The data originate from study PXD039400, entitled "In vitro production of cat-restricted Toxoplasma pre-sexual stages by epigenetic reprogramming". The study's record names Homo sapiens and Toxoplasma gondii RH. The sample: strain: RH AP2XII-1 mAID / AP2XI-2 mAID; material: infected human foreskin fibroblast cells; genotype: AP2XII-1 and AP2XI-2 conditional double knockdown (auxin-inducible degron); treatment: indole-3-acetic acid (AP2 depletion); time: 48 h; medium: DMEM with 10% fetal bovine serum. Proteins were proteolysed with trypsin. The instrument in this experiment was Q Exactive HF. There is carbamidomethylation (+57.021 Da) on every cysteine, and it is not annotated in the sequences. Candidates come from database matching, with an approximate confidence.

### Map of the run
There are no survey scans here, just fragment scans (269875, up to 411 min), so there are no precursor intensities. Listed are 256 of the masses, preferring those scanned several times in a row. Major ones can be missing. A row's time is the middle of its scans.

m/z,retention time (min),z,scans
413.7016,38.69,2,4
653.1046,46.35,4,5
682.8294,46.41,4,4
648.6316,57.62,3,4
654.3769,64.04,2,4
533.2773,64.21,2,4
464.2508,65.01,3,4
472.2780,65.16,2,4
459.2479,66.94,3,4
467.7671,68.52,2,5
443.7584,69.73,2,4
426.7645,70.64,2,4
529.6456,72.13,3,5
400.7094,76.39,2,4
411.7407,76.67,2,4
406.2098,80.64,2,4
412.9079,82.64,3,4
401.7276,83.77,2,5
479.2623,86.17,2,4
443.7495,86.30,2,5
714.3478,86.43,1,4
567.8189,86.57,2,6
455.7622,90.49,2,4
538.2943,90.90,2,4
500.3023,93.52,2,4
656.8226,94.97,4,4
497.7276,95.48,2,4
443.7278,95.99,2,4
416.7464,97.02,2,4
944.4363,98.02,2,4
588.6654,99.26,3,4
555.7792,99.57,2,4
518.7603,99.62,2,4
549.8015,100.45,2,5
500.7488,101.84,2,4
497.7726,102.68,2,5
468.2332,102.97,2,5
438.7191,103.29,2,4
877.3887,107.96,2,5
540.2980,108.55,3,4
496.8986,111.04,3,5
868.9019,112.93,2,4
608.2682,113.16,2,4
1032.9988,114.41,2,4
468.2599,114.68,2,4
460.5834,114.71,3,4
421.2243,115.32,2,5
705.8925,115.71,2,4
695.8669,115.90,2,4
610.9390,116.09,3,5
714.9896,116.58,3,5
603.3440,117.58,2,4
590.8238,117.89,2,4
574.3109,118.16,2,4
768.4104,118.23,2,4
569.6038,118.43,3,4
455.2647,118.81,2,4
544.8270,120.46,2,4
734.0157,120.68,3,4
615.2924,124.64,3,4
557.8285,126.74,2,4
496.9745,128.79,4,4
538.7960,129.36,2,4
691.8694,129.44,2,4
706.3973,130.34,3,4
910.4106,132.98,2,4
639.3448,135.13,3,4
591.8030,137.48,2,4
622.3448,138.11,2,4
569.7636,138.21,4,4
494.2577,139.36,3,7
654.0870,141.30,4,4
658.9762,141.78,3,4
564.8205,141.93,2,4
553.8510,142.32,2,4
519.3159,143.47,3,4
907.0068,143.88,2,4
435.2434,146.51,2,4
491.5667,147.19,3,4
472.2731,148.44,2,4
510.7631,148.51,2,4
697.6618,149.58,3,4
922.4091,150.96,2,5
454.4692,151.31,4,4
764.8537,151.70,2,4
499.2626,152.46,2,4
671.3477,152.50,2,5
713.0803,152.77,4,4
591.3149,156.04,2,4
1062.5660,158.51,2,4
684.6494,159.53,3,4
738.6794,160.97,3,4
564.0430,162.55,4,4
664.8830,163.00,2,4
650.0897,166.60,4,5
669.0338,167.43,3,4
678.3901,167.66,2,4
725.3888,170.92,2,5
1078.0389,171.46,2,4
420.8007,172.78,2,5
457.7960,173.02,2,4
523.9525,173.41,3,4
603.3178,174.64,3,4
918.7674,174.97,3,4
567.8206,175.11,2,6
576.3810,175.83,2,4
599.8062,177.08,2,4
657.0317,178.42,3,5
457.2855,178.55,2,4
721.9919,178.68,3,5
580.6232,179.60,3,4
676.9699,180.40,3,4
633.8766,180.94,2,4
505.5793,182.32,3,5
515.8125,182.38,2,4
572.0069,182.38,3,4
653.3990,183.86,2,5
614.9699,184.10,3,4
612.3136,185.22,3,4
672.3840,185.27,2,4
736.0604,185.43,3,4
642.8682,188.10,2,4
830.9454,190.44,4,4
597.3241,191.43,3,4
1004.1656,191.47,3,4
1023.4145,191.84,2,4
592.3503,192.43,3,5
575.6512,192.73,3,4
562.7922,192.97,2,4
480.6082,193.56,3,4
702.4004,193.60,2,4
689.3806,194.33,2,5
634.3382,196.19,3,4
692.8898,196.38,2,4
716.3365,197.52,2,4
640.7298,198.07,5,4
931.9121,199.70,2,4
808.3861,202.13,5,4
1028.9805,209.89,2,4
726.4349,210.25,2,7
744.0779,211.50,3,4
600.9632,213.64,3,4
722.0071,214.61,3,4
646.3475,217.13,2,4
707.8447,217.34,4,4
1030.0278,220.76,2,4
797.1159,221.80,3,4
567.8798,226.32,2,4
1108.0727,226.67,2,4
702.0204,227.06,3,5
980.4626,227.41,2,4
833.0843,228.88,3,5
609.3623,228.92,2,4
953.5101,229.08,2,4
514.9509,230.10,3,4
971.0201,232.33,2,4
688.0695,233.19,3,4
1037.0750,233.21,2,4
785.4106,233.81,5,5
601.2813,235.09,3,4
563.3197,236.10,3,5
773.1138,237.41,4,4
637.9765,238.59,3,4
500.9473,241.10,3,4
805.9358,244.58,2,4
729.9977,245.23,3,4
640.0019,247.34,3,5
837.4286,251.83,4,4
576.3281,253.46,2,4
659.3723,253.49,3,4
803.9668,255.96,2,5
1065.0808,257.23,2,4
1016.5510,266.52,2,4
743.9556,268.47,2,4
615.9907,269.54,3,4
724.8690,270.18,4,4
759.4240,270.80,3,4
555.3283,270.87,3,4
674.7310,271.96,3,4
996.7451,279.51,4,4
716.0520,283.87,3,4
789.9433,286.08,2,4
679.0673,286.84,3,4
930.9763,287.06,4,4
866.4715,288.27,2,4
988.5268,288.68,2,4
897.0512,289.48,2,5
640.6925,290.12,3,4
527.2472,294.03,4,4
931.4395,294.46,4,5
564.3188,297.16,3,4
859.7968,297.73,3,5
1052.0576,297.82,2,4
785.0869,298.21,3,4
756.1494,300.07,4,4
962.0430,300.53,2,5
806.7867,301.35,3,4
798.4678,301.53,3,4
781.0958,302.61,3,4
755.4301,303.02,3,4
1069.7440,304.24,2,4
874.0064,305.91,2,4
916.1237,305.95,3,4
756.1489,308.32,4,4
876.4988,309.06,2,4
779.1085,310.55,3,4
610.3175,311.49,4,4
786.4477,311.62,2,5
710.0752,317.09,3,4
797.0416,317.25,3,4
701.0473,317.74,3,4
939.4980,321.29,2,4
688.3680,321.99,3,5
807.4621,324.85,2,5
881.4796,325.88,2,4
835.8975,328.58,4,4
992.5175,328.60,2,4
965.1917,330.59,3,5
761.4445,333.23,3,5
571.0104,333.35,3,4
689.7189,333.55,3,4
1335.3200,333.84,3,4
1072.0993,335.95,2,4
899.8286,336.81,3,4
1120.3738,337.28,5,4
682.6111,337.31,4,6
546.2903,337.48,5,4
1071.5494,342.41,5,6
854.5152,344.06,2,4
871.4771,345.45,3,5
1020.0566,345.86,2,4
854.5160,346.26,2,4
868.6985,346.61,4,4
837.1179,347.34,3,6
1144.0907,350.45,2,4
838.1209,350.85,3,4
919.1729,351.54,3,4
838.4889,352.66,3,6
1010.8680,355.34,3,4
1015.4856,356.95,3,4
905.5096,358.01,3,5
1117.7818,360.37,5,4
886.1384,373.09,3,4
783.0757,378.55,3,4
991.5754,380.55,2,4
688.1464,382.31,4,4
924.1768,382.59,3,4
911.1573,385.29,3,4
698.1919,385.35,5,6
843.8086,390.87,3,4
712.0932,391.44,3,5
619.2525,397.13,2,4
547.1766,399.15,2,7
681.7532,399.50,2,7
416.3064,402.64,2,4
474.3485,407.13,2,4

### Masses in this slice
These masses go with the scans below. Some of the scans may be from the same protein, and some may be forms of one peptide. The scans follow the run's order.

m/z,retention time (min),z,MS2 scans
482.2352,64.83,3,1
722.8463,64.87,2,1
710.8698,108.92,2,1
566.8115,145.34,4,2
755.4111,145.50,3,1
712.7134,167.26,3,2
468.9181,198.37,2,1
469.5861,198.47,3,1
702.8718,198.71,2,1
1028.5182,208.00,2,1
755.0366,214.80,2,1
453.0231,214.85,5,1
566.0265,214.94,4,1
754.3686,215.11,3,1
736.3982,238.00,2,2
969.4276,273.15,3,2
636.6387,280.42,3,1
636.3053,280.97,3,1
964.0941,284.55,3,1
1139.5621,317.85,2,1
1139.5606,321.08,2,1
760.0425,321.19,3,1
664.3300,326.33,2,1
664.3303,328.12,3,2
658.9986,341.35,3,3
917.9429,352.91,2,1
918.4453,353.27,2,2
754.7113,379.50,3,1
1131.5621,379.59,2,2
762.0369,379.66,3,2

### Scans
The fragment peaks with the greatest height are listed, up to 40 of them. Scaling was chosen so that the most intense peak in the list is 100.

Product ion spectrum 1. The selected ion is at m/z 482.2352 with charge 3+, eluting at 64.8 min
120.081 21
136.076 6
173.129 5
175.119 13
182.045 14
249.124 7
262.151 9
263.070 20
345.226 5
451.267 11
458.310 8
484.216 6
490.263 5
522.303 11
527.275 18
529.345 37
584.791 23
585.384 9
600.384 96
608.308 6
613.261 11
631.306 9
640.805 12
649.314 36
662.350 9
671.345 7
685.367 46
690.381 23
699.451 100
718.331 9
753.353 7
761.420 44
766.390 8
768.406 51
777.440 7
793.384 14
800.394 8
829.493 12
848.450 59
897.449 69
Ion assignments: 120.081 (immonium F); 136.076 (immonium Y); 175.119 (y1); 249.124 (a2); 451.267 (y3); 484.216 (int. DRPD); 522.303 (y4); 527.275 (y8(2+)); 584.791 (y9(2+)); 640.805 (y10-NH3(2+)); 649.314 (y10(2+)); 685.367 (y5); 800.394 (y6); 897.449 (y7)
Candidates, best first:
1. FEDRPDYAYLR 99%
From: Casein kinase I (Q6QNM1, Toxoplasma gondii)
Further peaks fit a co-eluting peptide: DM(+15.99)VAAIIGR (2+, m/z 481.26): 263.070 (b2); 345.226 (y3); 458.310 (y4); 529.345 (y5); 600.384 (y6); 699.451 (y7)

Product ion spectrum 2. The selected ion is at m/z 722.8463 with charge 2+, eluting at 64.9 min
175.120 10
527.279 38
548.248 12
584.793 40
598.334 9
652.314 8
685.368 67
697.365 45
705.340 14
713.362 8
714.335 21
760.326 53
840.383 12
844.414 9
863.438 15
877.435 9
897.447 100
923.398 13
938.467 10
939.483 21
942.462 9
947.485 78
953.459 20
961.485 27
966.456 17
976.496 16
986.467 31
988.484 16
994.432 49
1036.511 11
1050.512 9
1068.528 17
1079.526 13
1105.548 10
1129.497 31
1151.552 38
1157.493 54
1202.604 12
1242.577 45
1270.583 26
Same neutral mass as scan 1, at another charge and at about the same time. Shared peaks include that scan's y1, y5, y7, y8(2+) and y9(2+).
Ion assignments: 175.120 (y1); 527.279 (y8(2+)); 548.248 (b4); 584.793 (y9(2+)); 685.368 (y5); 714.335 (parent-NH3(2+)); 760.326 (b6); 897.447 (y7); 923.398 (b7); 994.432 (b8); 1129.497 (a9); 1151.552 (y9-NH3); 1157.493 (b9); 1242.577 (a10); 1270.583 (b10)
Candidates, best first:
1. FEDRPDYAYLR 99%
From: Casein kinase I (Q6QNM1, Toxoplasma gondii)

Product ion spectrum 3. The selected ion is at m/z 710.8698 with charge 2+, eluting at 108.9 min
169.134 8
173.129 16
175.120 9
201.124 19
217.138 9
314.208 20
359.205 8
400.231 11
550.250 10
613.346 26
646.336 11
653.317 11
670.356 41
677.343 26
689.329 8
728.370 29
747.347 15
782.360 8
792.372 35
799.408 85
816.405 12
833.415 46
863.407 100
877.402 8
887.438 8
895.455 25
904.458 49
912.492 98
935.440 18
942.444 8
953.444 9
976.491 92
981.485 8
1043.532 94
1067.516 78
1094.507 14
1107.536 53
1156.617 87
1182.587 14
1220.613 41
Ion assignments: 173.129 (a2); 175.120 (y1); 201.124 (b2); 314.208 (b3); 613.346 (y5-CH4SO); 677.343 (y5); 728.370 (y6-CH4SO); 792.372 (y6); 799.408 (y7-CH4SO); 863.407 (y7); 912.492 (y8-CH4SO); 976.491 (y8); 1043.532 (y9-CH4SO); 1107.536 (y9); 1156.617 (y10-CH4SO); 1220.613 (y10)
Candidates, best first:
1. TVLMLADQM(+15.99)LNR 99%
From: Casein kinase I (Q6QNM1, Toxoplasma gondii)

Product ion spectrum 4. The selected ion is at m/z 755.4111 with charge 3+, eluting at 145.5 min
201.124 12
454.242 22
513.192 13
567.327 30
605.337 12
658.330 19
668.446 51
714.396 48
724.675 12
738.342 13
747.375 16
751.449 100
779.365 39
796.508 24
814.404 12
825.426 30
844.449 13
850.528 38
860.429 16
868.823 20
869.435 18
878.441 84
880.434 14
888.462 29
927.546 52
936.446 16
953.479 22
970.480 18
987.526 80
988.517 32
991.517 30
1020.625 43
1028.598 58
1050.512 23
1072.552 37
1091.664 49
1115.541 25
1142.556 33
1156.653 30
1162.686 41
Ion assignments: 751.449 (y6); 1020.625 (y9); 1091.664 (y10)
Candidates, best first:
1. GLVSIGEEESTAAAVVPHELKK 60%
From: U5 small nuclear ribonucleoprotein, putative (BN1205_033450, A0A0F7UWW2, Toxoplasma gondii), if the peptide is right

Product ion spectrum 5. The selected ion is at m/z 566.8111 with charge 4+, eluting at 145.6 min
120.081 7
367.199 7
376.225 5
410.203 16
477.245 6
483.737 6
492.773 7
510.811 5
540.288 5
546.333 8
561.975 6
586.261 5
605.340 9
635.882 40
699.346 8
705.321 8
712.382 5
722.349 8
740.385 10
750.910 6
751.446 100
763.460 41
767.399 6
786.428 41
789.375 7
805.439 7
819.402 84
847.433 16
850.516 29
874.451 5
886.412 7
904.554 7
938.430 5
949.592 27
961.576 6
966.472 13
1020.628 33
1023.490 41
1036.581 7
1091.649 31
Ion assignments: 376.225 (y6(2+)); 477.245 (int. PHEL); 510.811 (y9(2+)); 546.333 (y10(2+)); 605.340 (int. PHELK); 751.446 (y6); 767.399 (b8-H2O); 850.516 (y7); 874.451 (b18(2+)); 949.592 (y8); 1020.628 (y9); 1091.649 (y10)
Candidates, best first:
1. GLVSIGEEESTAAAVVPHELKK 90%
From: U5 small nuclear ribonucleoprotein, putative (BN1205_033450, A0A0F7UWW2, Toxoplasma gondii)

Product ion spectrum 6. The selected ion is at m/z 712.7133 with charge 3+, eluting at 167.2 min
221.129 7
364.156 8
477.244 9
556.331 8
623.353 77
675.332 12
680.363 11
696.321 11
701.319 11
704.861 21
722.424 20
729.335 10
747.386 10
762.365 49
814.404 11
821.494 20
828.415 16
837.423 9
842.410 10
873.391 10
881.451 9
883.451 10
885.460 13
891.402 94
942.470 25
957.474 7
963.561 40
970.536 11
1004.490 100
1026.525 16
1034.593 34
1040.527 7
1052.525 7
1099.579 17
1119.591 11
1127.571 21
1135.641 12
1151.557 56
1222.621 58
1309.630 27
Against scan 5, the neutral mass is about 128.10 Da lighter. Moved by the same mass: scan 5's y6 to 623.353 (y5 here), y7 to 722.424 (y6 here), y8 to 821.494 (y7 here), y10 to 963.561 (y9 here).
Ion assignments: 477.244 (int. PHEL); 623.353 (y5); 722.424 (y6); 821.494 (y7); 881.451 (y17-H2O(2+)); 963.561 (y9); 1034.593 (y10); 1135.641 (y11)
Candidates, best first:
1. GLVSIGEEESTAAAVVPHELK 90%
From: U5 small nuclear ribonucleoprotein, putative (BN1205_033450, A0A0F7UWW2, Toxoplasma gondii)

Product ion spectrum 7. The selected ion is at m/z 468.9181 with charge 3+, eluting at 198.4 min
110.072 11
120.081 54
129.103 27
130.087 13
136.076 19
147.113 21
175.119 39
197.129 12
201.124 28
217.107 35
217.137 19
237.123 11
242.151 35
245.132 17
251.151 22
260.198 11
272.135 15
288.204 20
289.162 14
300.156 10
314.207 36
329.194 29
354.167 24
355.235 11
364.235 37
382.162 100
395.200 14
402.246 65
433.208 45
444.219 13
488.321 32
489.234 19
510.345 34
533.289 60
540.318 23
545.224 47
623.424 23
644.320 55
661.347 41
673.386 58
Compared with scan 3, the neutral mass is about 15.99 Da lighter. Recurring here: that scan's b2, b3 and y1. Shifted by that mass: scan 3's y5 to 661.347.
Ion assignments: 175.119 (y1); 201.124 (b2); 272.135 (y2-NH3); 289.162 (y2); 300.156 (int. LAD); 314.207 (b3); 402.246 (y3); 533.289 (y4); 540.318 (b5-H2O); 644.320 (y5-NH3); 661.347 (y5)
Candidates, best first:
1. TVLMLADQMLNR 99%
From: Casein kinase I (Q6QNM1, Toxoplasma gondii)

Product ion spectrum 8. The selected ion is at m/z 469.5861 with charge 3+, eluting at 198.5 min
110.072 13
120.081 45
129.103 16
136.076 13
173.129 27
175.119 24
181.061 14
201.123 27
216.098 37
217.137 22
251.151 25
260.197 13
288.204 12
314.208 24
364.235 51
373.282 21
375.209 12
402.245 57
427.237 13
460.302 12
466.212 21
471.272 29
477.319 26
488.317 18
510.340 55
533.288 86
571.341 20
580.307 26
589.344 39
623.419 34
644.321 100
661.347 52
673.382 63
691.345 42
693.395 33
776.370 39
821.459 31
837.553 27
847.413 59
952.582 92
Ion assignments: 173.129 (a2); 175.119 (y1); 201.123 (b2); 314.208 (b3); 402.245 (y3); 427.237 (b4-H2O); 533.288 (y4); 644.321 (y5-NH3); 661.347 (y5); 776.370 (y6); 847.413 (y7)
Candidates, best first:
1. TVLMLADQMLNR at M+2 99%
From: Casein kinase I (Q6QNM1, Toxoplasma gondii)

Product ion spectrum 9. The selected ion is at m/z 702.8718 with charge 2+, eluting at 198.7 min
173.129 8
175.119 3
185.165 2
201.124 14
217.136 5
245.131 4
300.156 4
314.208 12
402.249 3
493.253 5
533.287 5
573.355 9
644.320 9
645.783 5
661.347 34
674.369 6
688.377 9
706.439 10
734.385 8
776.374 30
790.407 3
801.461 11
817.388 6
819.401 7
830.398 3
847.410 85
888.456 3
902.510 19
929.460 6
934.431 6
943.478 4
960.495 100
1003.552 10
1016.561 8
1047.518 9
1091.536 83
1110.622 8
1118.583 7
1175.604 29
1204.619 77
The same neutral mass as scan 7, in a different charge state and at about the same time. Recurring here: that scan's b2, b3, y1, y3, y4 and y5.
Ion assignments: 173.129 (a2); 175.119 (y1); 201.124 (b2); 217.136 (int. LM-CO); 245.131 (int. LM); 300.156 (int. LAD); 314.208 (b3); 402.249 (y3); 533.287 (y4); 644.320 (y5-NH3); 661.347 (y5); 776.374 (y6); 847.410 (y7); 960.495 (y8); 1091.536 (y9); 1204.619 (y10)
Candidates, best first:
1. TVLMLADQMLNR 99%
From: Casein kinase I (Q6QNM1, Toxoplasma gondii)

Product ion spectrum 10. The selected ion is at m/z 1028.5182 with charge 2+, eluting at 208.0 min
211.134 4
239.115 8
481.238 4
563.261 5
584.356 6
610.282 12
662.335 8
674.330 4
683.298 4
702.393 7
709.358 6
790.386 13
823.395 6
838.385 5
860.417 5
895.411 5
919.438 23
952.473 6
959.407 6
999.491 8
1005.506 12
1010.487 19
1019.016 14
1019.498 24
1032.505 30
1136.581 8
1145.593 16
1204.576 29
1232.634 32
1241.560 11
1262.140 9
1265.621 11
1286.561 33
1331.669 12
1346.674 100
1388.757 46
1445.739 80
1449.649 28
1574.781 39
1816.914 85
Ion assignments: 239.115 (b2); 481.238 (b4); 563.261 (y4); 610.282 (b5); 662.335 (y5); 709.358 (b6); 790.386 (y6); 823.395 (b7); 919.438 (y7); 1005.506 (b9-H2O); 1019.016 (parent-H2O(2+)); 1019.498 (parent-NH3(2+)); 1032.505 (y8); 1136.581 (b10); 1145.593 (y9); 1232.634 (y10); 1265.621 (b11); 1346.674 (y11); 1445.739 (y12); 1574.781 (y13); 1816.914 (y15)
Candidates, best first:
1. HTLEEVNSILEQVCEVR at M+1 99%
From: U5 small nuclear ribonucleoprotein, putative (BN1205_033450, A0A0F7UWW2, Toxoplasma gondii)

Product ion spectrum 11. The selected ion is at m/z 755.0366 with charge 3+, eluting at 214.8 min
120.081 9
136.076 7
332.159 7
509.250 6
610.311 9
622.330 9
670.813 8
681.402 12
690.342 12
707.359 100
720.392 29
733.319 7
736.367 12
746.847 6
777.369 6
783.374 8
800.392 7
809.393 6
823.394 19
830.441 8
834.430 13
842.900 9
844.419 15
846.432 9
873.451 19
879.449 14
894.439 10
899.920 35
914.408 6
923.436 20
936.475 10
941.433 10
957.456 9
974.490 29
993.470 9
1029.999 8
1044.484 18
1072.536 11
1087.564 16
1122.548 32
Ion assignments: 120.081 (immonium F); 332.159 (b3-H2O); 610.311 (y5); 670.813 (y11(2+)); 690.342 (y6-NH3); 707.359 (y6); 844.419 (y7); 899.920 (y15(2+)); 1029.999 (y17(2+))
Candidates, best first:
1. TTFLDMLVEETHHPPHNSR at M+2 90%
From: U5 small nuclear ribonucleoprotein, putative (BN1205_033450, A0A0F7UWW2, Toxoplasma gondii)

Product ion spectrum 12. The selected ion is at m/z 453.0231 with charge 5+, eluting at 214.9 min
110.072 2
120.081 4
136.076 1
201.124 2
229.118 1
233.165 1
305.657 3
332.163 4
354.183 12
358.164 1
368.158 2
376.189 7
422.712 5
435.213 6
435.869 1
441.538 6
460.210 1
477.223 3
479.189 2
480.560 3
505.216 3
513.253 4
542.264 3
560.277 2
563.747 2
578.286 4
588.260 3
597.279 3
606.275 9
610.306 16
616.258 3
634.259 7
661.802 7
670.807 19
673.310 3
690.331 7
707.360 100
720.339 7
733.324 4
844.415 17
Ion assignments: 110.072 (immonium H); 120.081 (immonium F); 201.124 (int. LD-CO); 229.118 (int. LD); 305.657 (y5(2+)); 332.163 (b3-H2O); 354.183 (y6(2+)); 358.164 (int. VEE); 368.158 (int. ETH); 376.189 (y3); 422.712 (y7(2+)); 480.560 (y12(3+)); 505.216 (int. ETHH); 513.253 (y4); 560.277 (b5-H2O); 578.286 (b5); 597.279 (y10-H2O(2+)); 610.306 (y5); 661.802 (y11-H2O(2+)); 670.807 (y11(2+)); 690.331 (y6-NH3); 707.360 (y6); 720.339 (y12(2+)); 844.415 (y7)
Candidates, best first:
1. TTFLDMLVEETHHPPHNSR 99%
From: U5 small nuclear ribonucleoprotein, putative (BN1205_033450, A0A0F7UWW2, Toxoplasma gondii)

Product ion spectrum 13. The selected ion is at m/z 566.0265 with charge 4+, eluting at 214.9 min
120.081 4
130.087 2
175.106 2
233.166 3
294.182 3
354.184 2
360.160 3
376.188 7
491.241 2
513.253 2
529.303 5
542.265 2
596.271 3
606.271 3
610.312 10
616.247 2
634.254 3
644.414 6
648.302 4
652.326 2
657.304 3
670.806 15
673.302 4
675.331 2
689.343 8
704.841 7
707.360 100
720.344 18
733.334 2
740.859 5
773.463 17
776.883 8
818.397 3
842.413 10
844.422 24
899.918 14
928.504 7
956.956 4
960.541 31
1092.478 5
The same neutral mass as scan 12, in a different charge state and at about the same time. The peaks in common include scan 12's y3, y4, y5, y6, y6(2+), y7, y11(2+) and y12(2+).
Ion assignments: 120.081 (immonium F); 175.106 (a2); 354.184 (y6(2+)); 360.160 (int. LDM); 376.188 (y3); 491.241 (y8(2+)); 513.253 (y4); 610.312 (y5); 670.806 (y11(2+)); 689.343 (y6-H2O); 707.360 (y6); 720.344 (y12(2+)); 776.883 (y13(2+)); 842.413 (y14(2+)); 844.422 (y7); 899.918 (y15(2+))
Candidates, best first:
1. TTFLDMLVEETHHPPHNSR 99%
From: U5 small nuclear ribonucleoprotein, putative (BN1205_033450, A0A0F7UWW2, Toxoplasma gondii)

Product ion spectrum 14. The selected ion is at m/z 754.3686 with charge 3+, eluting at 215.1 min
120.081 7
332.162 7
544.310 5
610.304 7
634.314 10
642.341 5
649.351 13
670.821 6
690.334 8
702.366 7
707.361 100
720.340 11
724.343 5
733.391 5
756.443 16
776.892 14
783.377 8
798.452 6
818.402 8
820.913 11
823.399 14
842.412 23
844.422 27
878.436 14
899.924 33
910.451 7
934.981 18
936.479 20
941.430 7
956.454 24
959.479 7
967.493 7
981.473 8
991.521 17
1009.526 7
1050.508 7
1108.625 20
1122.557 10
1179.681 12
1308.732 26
Same neutral mass as scan 12, in a different charge state and at about the same time. The peaks in common include scan 12's y5, y6, y7, y11(2+) and y12(2+).
Ion assignments: 120.081 (immonium F); 332.162 (b3-H2O); 610.304 (y5); 670.821 (y11(2+)); 690.334 (y6-NH3); 707.361 (y6); 720.340 (y12(2+)); 776.892 (y13(2+)); 842.412 (y14(2+)); 844.422 (y7); 899.924 (y15(2+)); 956.454 (y16(2+)); 981.473 (y8); 1050.508 (b9)
Candidates, best first:
1. TTFLDMLVEETHHPPHNSR 99%
From: U5 small nuclear ribonucleoprotein, putative (BN1205_033450, A0A0F7UWW2, Toxoplasma gondii)

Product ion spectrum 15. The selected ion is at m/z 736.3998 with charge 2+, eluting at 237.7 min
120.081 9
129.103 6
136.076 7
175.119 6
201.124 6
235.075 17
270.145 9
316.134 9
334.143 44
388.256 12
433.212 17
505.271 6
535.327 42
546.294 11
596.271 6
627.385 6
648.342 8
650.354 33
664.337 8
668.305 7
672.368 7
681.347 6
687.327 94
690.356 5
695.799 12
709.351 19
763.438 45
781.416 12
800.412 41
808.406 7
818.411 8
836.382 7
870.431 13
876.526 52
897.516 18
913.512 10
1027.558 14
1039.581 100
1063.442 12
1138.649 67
Ion assignments: 120.081 (immonium F); 129.103 (y1-H2O); 136.076 (immonium Y); 201.124 (y2-NH3); 235.075 (b2); 270.145 (b3-CH4SO); 316.134 (b3-H2O); 334.143 (b3); 388.256 (y4); 433.212 (b4); 535.327 (y5); 596.271 (b5); 650.354 (y6); 709.351 (b6); 763.438 (y7); 876.526 (y8); 1039.581 (y9); 1138.649 (y10)
Candidates, best first:
1. M(+15.99)SVVYIIDFGLAK 99%
From: Casein kinase I (Q6QNM1, Toxoplasma gondii)

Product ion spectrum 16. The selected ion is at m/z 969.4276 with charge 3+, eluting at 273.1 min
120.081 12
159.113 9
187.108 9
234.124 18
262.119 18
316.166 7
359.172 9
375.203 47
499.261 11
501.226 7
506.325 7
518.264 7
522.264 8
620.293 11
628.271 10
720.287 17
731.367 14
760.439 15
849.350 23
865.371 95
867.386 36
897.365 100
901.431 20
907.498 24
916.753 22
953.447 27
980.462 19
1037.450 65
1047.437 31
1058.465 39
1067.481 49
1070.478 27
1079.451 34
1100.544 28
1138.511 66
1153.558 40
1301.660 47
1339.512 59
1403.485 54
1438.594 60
Ion assignments: 120.081 (immonium F); 234.124 (a2); 262.119 (b2); 375.203 (b3); 522.264 (b4); 720.287 (y6-CH4SO); 897.365 (y15(2+)); 1339.512 (y11-CH4SO)
Candidates, best first:
1. NFLFNIFDTPGHVNFNDECCAAM(+15.99)R at M+1 25%
2. NFLFNIFDTP(+15.99)GHVNFNDECCAAMR at M+1 5%
From: U5 small nuclear ribonucleoprotein, putative (BN1205_033450, A0A0F7UWW2, Toxoplasma gondii), if the peptide is right

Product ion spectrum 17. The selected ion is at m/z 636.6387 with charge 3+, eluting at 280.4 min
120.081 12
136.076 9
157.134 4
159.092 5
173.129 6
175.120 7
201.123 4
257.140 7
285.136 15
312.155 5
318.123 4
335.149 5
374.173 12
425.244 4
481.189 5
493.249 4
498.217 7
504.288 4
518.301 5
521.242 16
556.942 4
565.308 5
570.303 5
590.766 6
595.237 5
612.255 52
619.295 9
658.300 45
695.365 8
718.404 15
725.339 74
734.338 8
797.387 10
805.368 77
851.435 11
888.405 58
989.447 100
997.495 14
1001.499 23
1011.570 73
Ion assignments: 120.081 (immonium F); 136.076 (immonium Y); 175.120 (y1); 257.140 (a2); 285.136 (b2); 318.123 (y2-NH3); 335.149 (y2); 374.173 (int. PFE); 481.189 (y3-NH3); 498.217 (y3); 521.242 (int. FPFE); 595.237 (y4-NH3); 612.255 (y4); 658.300 (b5); 725.339 (y5); 805.368 (b6); 888.405 (y6); 989.447 (y7); 1001.499 (b8-H2O)
Candidates, best first:
1. HFPFEFITYLNYCR at M+1 99%
From: Casein kinase I (Q6QNM1, Toxoplasma gondii)

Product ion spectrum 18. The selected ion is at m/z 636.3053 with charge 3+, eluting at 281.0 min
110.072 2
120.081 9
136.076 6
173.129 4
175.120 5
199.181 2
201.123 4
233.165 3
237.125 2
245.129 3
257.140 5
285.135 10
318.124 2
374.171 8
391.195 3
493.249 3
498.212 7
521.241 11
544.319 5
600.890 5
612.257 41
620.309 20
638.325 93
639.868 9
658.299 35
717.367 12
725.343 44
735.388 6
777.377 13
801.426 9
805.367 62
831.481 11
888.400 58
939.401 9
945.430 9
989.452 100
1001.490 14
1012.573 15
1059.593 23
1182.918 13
Ion assignments: 110.072 (immonium H); 120.081 (immonium F); 136.076 (immonium Y); 175.120 (y1); 245.129 (int. FP); 257.140 (a2); 285.135 (b2); 318.124 (y2-NH3); 374.171 (int. PFE); 391.195 (int. YLN); 498.212 (y3); 521.241 (int. FPFE); 612.257 (y4); 658.299 (b5); 725.343 (y5); 777.377 (a6); 805.367 (b6); 888.400 (y6); 989.452 (y7); 1001.490 (b8-H2O)
Candidates, best first:
1. HFPFEFITYLNYCR 99%
From: Casein kinase I (Q6QNM1, Toxoplasma gondii)

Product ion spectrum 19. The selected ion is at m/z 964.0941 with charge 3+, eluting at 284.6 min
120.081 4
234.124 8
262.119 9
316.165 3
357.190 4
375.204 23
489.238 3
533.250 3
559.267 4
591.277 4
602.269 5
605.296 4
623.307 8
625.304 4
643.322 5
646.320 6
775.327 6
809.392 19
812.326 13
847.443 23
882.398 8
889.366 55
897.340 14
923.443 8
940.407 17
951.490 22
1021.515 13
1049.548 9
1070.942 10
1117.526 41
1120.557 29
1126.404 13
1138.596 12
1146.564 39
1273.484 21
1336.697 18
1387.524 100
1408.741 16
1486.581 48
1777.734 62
Ion assignments: 120.081 (immonium F); 234.124 (a2); 262.119 (b2); 357.190 (b3-H2O); 375.204 (b3); 812.326 (y13(2+)); 889.366 (y15(2+)); 897.340 (y7); 1070.942 (y18(2+)); 1126.404 (y9); 1273.484 (y10); 1387.524 (y11); 1486.581 (y12); 1777.734 (y15)
Candidates, best first:
1. NFLFNIFDTPGHVNFNDECCAAMR at M+1 75%
2. NFLFN(+0.98)IFDTPGHVNFNDECCAAMR 15%
From: U5 small nuclear ribonucleoprotein, putative (BN1205_033450, A0A0F7UWW2, Toxoplasma gondii)

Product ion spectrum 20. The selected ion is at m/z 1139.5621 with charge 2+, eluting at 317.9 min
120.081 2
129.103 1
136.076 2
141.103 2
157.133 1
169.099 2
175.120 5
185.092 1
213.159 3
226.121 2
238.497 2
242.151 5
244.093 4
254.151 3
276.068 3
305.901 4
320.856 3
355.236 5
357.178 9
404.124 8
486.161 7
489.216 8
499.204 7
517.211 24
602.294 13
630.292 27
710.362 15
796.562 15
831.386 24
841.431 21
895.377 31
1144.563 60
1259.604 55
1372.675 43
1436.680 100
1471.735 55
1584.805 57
Ion assignments: 175.120 (y1); 242.151 (int. GAI); 244.093 (int. DGA); 355.236 (int. GAII); 357.178 (int. DGAI); 404.124 (int. CDGA); 489.216 (a5); 499.204 (b5-H2O); 517.211 (b5); 630.292 (b6); 1144.563 (y11-CH4SO); 1372.675 (y13-CH4SO); 1436.680 (y13)
Candidates, best first:
1. LCDGAIIVIDALEGVM(+15.99)SNTDR 70%
From: U5 small nuclear ribonucleoprotein, putative (BN1205_033450, A0A0F7UWW2, Toxoplasma gondii), if the peptide is right

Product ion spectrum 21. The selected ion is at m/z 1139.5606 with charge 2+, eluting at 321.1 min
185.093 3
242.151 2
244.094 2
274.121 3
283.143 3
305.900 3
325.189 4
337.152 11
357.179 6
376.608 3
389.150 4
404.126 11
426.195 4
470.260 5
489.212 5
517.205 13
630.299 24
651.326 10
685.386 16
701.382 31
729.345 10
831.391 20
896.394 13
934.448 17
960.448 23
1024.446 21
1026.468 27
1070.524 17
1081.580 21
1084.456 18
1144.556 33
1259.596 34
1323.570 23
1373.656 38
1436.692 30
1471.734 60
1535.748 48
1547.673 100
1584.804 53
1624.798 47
Ion assignments: 242.151 (int. GAI); 244.094 (int. DGA); 274.121 (b2); 357.179 (int. DGAI); 389.150 (b3); 404.126 (int. CDGA); 489.212 (a5); 517.205 (b5); 630.299 (b6); 960.448 (y9-CH4SO); 1024.446 (y9); 1259.596 (y12-CH4SO); 1323.570 (y12); 1436.692 (y13); 1535.748 (y14)
Candidates, best first:
1. LCDGAIIVIDALEGVM(+15.99)SNTDR 90%
From: U5 small nuclear ribonucleoprotein, putative (BN1205_033450, A0A0F7UWW2, Toxoplasma gondii)

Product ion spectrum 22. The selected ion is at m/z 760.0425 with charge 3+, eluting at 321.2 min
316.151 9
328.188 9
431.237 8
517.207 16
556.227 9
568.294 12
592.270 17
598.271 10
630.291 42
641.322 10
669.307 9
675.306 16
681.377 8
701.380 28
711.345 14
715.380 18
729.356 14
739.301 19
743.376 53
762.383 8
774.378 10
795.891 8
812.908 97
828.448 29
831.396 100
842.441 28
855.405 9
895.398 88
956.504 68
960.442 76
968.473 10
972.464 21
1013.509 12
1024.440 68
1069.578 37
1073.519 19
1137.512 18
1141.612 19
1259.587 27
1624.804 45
Same neutral mass as scan 21, in a different charge state and at about the same time. Recurring here: scan 21's b5, b6 and y9.
Ion assignments: 328.188 (int. VID); 517.207 (b5); 592.270 (y5); 630.291 (b6); 675.306 (y6-CH4SO); 715.380 (a7); 739.301 (y6); 743.376 (b7); 774.378 (y7-CH4SO); 831.396 (y8-CH4SO); 842.441 (b8); 895.398 (y8); 960.442 (y9-CH4SO); 1024.440 (y9); 1073.519 (y10-CH4SO); 1137.512 (y10); 1141.612 (b11); 1259.587 (y12-CH4SO)
Candidates, best first:
1. LCDGAIIVIDALEGVM(+15.99)SNTDR 90%
From: U5 small nuclear ribonucleoprotein, putative (BN1205_033450, A0A0F7UWW2, Toxoplasma gondii)
Further peaks fit a co-eluting peptide: TDVLLLPEEEAIQFLHQQR (3+, m/z 760.41): 316.151 (b3); 431.237 (y3); 568.294 (y4); 681.377 (y5); 828.448 (y6); 956.504 (y7); 1624.804 (y13)

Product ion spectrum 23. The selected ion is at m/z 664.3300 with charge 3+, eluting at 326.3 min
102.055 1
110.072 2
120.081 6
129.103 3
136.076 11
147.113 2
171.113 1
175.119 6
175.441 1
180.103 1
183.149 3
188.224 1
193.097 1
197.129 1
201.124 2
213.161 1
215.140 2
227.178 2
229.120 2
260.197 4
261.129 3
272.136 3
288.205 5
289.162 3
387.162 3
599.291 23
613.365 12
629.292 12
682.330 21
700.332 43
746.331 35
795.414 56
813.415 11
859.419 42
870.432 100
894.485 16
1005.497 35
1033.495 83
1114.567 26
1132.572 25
Ion assignments: 102.055 (immonium E); 120.081 (immonium F); 136.076 (immonium Y); 171.113 (int. LG); 175.119 (y1); 201.124 (int. DL-CO); 213.161 (int. VL); 229.120 (int. DL); 261.129 (int. LM(+15.99)); 272.136 (b2); 289.162 (y2); 387.162 (b3); 599.291 (y4); 629.292 (b5); 682.330 (y5-CH4SO); 700.332 (b6); 746.331 (y5); 795.414 (b7-H2O); 813.415 (b7); 859.419 (y6); 870.432 (b8); 894.485 (y7-CH4SO); 1005.497 (a9); 1033.495 (b9); 1114.567 (b10-H2O); 1132.572 (b10)
Candidates, best first:
1. RDDLEALGYVLM(+15.99)YFNR 99%
From: Casein kinase I (Q6QNM1, Toxoplasma gondii)

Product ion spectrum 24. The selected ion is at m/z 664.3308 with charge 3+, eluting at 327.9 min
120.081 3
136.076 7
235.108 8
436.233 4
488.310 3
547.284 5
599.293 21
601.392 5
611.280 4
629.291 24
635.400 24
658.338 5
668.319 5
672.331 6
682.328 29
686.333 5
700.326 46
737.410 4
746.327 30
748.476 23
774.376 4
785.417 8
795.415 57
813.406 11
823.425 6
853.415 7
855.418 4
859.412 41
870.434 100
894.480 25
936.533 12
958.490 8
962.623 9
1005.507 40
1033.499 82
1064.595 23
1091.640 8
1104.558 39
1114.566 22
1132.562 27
The same precursor as scan 23, but 2 min later. The peaks in common include that scan's b6, b7, b8, b9, b10, y4, y5 and y6.
Ion assignments: 120.081 (immonium F); 136.076 (immonium Y); 436.233 (y3); 599.293 (y4); 611.280 (b5-H2O); 629.291 (b5); 672.331 (a6); 682.328 (b6-H2O); 700.326 (b6); 746.327 (y5); 785.417 (a7); 795.415 (b7-H2O); 813.406 (b7); 853.415 (b8-NH3); 859.412 (y6); 870.434 (b8); 894.480 (y7-CH4SO); 958.490 (y7); 1005.507 (a9); 1033.499 (b9); 1114.566 (b10-H2O); 1132.562 (b10)
Candidates, best first:
1. RDDLEALGYVLM(+15.99)YFNR 99%
From: Casein kinase I (Q6QNM1, Toxoplasma gondii)
Further peaks fit a co-eluting peptide: LGAEDSILQGASTFLVELK (3+, m/z 664.36): 488.310 (y4); 601.392 (y5); 686.333 (b7); 1064.595 (y10)

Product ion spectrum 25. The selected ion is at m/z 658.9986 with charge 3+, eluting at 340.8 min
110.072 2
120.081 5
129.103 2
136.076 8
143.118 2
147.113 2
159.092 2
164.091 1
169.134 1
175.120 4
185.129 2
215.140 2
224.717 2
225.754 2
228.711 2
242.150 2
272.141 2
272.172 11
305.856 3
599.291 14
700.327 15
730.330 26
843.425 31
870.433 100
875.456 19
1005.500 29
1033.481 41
Relative to scan 23, the neutral mass is about 15.99 Da lighter. Recurring here: scan 23's b6, b8, b9, y1 and y4. Shifted by that mass: that scan's y5 to 730.330, y6 to 843.425.
Ion assignments: 120.081 (immonium F); 136.076 (immonium Y); 175.120 (y1); 185.129 (int. AL); 242.150 (int. ALG); 599.291 (y4); 700.327 (b6); 730.330 (y5); 843.425 (y6); 870.433 (b8); 1005.500 (a9); 1033.481 (b9)
Candidates, best first:
1. RDDLEALGYVLMYFNR 90%
From: Casein kinase I (Q6QNM1, Toxoplasma gondii)

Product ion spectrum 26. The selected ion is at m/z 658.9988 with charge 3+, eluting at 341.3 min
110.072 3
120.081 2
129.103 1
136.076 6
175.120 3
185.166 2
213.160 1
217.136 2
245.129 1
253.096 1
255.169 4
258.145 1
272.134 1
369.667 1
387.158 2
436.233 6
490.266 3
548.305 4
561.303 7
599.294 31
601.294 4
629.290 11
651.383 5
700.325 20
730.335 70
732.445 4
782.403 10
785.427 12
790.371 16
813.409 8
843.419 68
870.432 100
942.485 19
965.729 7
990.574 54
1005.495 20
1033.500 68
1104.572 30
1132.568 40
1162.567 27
Same precursor as scan 25. Shared peaks include that scan's b6, b8, b9, y1, y4, y5 and y6.
Ion assignments: 120.081 (immonium F); 136.076 (immonium Y); 175.120 (y1); 185.166 (int. VL-CO); 213.160 (int. VL); 272.134 (b2); 387.158 (b3); 436.233 (y3); 599.294 (y4); 601.294 (a5); 629.290 (b5); 700.325 (b6); 730.335 (y5); 813.409 (b7); 843.419 (y6); 870.432 (b8); 942.485 (y7); 1005.495 (a9); 1033.500 (b9); 1104.572 (a10); 1132.568 (b10); 1162.567 (y9)
Candidates, best first:
1. RDDLEALGYVLMYFNR 99%
From: Casein kinase I (Q6QNM1, Toxoplasma gondii)

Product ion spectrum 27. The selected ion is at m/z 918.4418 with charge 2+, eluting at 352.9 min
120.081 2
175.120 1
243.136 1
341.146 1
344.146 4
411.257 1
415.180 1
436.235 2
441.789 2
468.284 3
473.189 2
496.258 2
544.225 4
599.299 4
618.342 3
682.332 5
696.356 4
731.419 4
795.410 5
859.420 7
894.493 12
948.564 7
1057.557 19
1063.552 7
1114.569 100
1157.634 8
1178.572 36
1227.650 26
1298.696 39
Ion assignments: 120.081 (immonium F); 175.120 (y1); 344.146 (b3); 436.235 (y3); 473.189 (b4); 544.225 (b5); 599.299 (y4); 682.332 (y5-CH4SO); 859.420 (y6); 894.493 (y7-CH4SO); 1057.557 (y8-CH4SO); 1114.569 (y9-CH4SO); 1178.572 (y9); 1298.696 (y11-CH4SO)
Candidates, best first:
1. DDLEALGYVLM(+15.99)YFNR at M+1 99%
From: Casein kinase I (Q6QNM1, Toxoplasma gondii)

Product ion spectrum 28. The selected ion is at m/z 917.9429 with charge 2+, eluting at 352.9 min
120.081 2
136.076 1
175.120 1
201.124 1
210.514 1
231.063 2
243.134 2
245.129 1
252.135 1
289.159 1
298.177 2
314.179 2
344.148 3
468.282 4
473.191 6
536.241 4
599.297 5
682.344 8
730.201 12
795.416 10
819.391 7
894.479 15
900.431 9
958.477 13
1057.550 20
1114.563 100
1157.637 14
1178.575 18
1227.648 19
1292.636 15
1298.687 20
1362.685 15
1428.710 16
Relative to scan 23, the neutral mass is about 156.10 Da lighter. The peaks in common include that scan's y1 and y4. Shifted by that mass: that scan's b3 to 231.063 (b2 here), b5 to 473.191 (b4 here).
Ion assignments: 120.081 (immonium F); 136.076 (immonium Y); 175.120 (y1); 231.063 (b2); 344.148 (b3); 473.191 (b4); 599.297 (y4); 795.416 (y6-CH4SO); 1057.550 (y8-CH4SO); 1178.575 (y9); 1362.685 (y11)
Candidates, best first:
1. DDLEALGYVLM(+15.99)YFNR 99%
From: Casein kinase I (Q6QNM1, Toxoplasma gondii)

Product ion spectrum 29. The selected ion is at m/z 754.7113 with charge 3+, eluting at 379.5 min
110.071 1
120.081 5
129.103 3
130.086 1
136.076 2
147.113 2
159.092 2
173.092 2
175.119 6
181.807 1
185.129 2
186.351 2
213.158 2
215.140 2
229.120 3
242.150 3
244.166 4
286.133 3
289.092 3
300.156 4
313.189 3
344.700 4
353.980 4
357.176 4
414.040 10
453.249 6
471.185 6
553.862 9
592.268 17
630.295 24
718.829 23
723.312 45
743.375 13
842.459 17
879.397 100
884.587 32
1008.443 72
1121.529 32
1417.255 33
Relative to scan 22, this peptide measures about 15.99 Da lighter. Shared peaks include that scan's b6, b7 and y5. Shifted by that mass: scan 22's y6 to 723.312, y8 to 879.397, y9 to 1008.443, y10 to 1121.529.
Ion assignments: 175.119 (y1); 185.129 (int. AI); 213.158 (int. IV); 229.120 (int. ID); 242.150 (int. GAI); 300.156 (int. IDA); 357.176 (int. DGAI); 592.268 (y5); 630.295 (b6); 723.312 (y6); 743.375 (b7); 879.397 (y8); 1008.443 (y9); 1121.529 (y10)
Candidates, best first:
1. LCDGAIIVIDALEGVMSNTDR 90%
From: U5 small nuclear ribonucleoprotein, putative (BN1205_033450, A0A0F7UWW2, Toxoplasma gondii)

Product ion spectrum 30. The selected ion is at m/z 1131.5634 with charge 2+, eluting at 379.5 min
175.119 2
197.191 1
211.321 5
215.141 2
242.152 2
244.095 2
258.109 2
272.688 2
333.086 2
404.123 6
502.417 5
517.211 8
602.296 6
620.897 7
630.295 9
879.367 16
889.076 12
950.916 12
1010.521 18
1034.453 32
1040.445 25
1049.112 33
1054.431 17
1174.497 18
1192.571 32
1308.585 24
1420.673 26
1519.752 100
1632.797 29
Relative to scan 21, the neutral mass is about 15.99 Da lighter. Shared peaks include scan 21's b5 and b6. Moved by the same mass: that scan's y13 to 1420.673, y14 to 1519.752.
Ion assignments: 175.119 (y1); 242.152 (int. GAI); 244.095 (int. DGA); 333.086 (int. CDG); 404.123 (int. CDGA); 517.211 (b5); 602.296 (a6); 630.295 (b6); 1192.571 (y11); 1420.673 (y13); 1519.752 (y14)
Candidates, best first:
1. LCDGAIIVIDALEGVMSNTDR 90%
From: U5 small nuclear ribonucleoprotein, putative (BN1205_033450, A0A0F7UWW2, Toxoplasma gondii)

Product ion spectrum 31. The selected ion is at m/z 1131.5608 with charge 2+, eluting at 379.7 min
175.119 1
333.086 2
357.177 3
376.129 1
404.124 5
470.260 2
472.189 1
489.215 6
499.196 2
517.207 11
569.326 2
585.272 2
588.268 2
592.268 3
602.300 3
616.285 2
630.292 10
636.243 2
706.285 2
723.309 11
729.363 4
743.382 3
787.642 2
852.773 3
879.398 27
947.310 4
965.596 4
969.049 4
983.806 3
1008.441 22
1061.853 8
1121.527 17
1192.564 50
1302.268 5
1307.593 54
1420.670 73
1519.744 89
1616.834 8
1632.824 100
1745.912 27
Same neutral mass as scan 29, in a different charge state and at about the same time. Shared peaks include scan 29's b6, b7, y1, y5, y6, y8, y9 and y10.
Ion assignments: 175.119 (y1); 333.086 (int. CDG); 357.177 (int. DGAI); 404.124 (int. CDGA); 489.215 (a5); 499.196 (b5-H2O); 517.207 (b5); 588.268 (y11-NH3(2+)); 592.268 (y5); 602.300 (a6); 630.292 (b6); 706.285 (y6-NH3); 723.309 (y6); 743.382 (b7); 879.398 (y8); 1008.441 (y9); 1121.527 (y10); 1192.564 (y11); 1307.593 (y12); 1420.670 (y13); 1519.744 (y14); 1632.824 (y15); 1745.912 (y16)
Candidates, best first:
1. LCDGAIIVIDALEGVMSNTDR 99%
From: U5 small nuclear ribonucleoprotein, putative (BN1205_033450, A0A0F7UWW2, Toxoplasma gondii)

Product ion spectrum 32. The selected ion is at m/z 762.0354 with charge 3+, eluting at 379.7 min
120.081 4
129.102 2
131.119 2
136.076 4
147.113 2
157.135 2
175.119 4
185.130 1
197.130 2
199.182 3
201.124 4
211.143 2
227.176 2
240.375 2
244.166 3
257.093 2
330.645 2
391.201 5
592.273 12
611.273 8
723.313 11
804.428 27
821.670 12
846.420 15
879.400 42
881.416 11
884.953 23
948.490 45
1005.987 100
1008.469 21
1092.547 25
Ion assignments: 157.135 (int. AI-CO); 175.119 (y1); 185.130 (int. AI); 199.182 (int. II-CO); 227.176 (int. II); 391.201 (y3); 592.273 (y5); 723.313 (y6); 879.400 (y8); 948.490 (y18(2+)); 1005.987 (y19(2+)); 1092.547 (b10)
Candidates, best first:
1. LCDGAIIVIDALEGVMSNTDR with a sodium ion in place of a proton (+21.982 Da) (unlocalised) 40%
From: U5 small nuclear ribonucleoprotein, putative (BN1205_033450, A0A0F7UWW2, Toxoplasma gondii), if the peptide is right

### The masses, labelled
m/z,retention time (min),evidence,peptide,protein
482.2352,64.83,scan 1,FEDRPDYAYLR,Casein kinase I (Q6QNM1)
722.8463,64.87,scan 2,FEDRPDYAYLR,Casein kinase I (Q6QNM1)
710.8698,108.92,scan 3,TVLMLADQM(+15.99)LNR,Casein kinase I (Q6QNM1)
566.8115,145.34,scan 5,GLVSIGEEESTAAAVVPHELKK,"U5 small nuclear ribonucleoprotein, putative (A0A0F7UWW2)"
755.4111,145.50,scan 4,GLVSIGEEESTAAAVVPHELKK (uncertain),"U5 small nuclear ribonucleoprotein, putative (A0A0F7UWW2), if the peptide is right"
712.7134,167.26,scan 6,GLVSIGEEESTAAAVVPHELK,"U5 small nuclear ribonucleoprotein, putative (A0A0F7UWW2)"
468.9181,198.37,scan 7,TVLMLADQMLNR,Casein kinase I (Q6QNM1)
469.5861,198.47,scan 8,TVLMLADQMLNR at M+2,Casein kinase I (Q6QNM1)
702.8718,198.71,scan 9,TVLMLADQMLNR,Casein kinase I (Q6QNM1)
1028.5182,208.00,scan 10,HTLEEVNSILEQVCEVR at M+1,"U5 small nuclear ribonucleoprotein, putative (A0A0F7UWW2)"
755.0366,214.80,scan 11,TTFLDMLVEETHHPPHNSR at M+2,"U5 small nuclear ribonucleoprotein, putative (A0A0F7UWW2)"
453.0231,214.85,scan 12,TTFLDMLVEETHHPPHNSR,"U5 small nuclear ribonucleoprotein, putative (A0A0F7UWW2)"
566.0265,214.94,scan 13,TTFLDMLVEETHHPPHNSR,"U5 small nuclear ribonucleoprotein, putative (A0A0F7UWW2)"
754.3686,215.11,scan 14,TTFLDMLVEETHHPPHNSR,"U5 small nuclear ribonucleoprotein, putative (A0A0F7UWW2)"
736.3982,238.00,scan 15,M(+15.99)SVVYIIDFGLAK,Casein kinase I (Q6QNM1)
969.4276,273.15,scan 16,NFLFNIFDTPGHVNFNDECCAAM(+15.99)R at M+1 (only a guess),"U5 small nuclear ribonucleoprotein, putative (A0A0F7UWW2), if the peptide is right"
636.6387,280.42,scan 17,HFPFEFITYLNYCR at M+1,Casein kinase I (Q6QNM1)
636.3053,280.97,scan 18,HFPFEFITYLNYCR,Casein kinase I (Q6QNM1)
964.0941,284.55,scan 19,NFLFNIFDTPGHVNFNDECCAAMR at M+1 (uncertain),"U5 small nuclear ribonucleoprotein, putative (A0A0F7UWW2)"
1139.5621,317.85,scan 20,LCDGAIIVIDALEGVM(+15.99)SNTDR (uncertain),"U5 small nuclear ribonucleoprotein, putative (A0A0F7UWW2), if the peptide is right"
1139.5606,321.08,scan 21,LCDGAIIVIDALEGVM(+15.99)SNTDR,"U5 small nuclear ribonucleoprotein, putative (A0A0F7UWW2)"
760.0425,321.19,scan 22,LCDGAIIVIDALEGVM(+15.99)SNTDR,"U5 small nuclear ribonucleoprotein, putative (A0A0F7UWW2)"
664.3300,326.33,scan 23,RDDLEALGYVLM(+15.99)YFNR,Casein kinase I (Q6QNM1)
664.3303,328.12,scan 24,RDDLEALGYVLM(+15.99)YFNR,Casein kinase I (Q6QNM1)
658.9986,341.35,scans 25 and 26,RDDLEALGYVLMYFNR,Casein kinase I (Q6QNM1)
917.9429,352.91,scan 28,DDLEALGYVLM(+15.99)YFNR,Casein kinase I (Q6QNM1)
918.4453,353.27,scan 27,DDLEALGYVLM(+15.99)YFNR at M+1,Casein kinase I (Q6QNM1)
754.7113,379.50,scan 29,LCDGAIIVIDALEGVMSNTDR,"U5 small nuclear ribonucleoprotein, putative (A0A0F7UWW2)"
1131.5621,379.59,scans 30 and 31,LCDGAIIVIDALEGVMSNTDR,"U5 small nuclear ribonucleoprotein, putative (A0A0F7UWW2)"
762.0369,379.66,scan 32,"LCDGAIIVIDALEGVMSNTDR, carrying a sodium ion in place of a proton (+21.982 Da) at an undetermined site (only a guess)","U5 small nuclear ribonucleoprotein, putative (A0A0F7UWW2), if the peptide is right"

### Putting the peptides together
- Scans 1, 2, 3, 7, 8, 9, 15, 17, 18, 23, 24, 25, 26, 27 and 28: 6 peptides of Casein kinase I (Q6QNM1, Toxoplasma gondii). These scans cover residues 104-115, 142-154, 193-208, 243-256 and 260-270 of its 324 residues.
- Scans 5, 6, 10, 11, 12, 13, 14, 19, 21, 22, 29, 30 and 31: 6 peptides of U5 small nuclear ribonucleoprotein, putative (BN1205_033450, A0A0F7UWW2, Toxoplasma gondii). These scans cover residues 50-71, 149-167, 208-252 and 291-307 of its 1008 residues. Scans 4, 16, 20 and 32 may belong here too.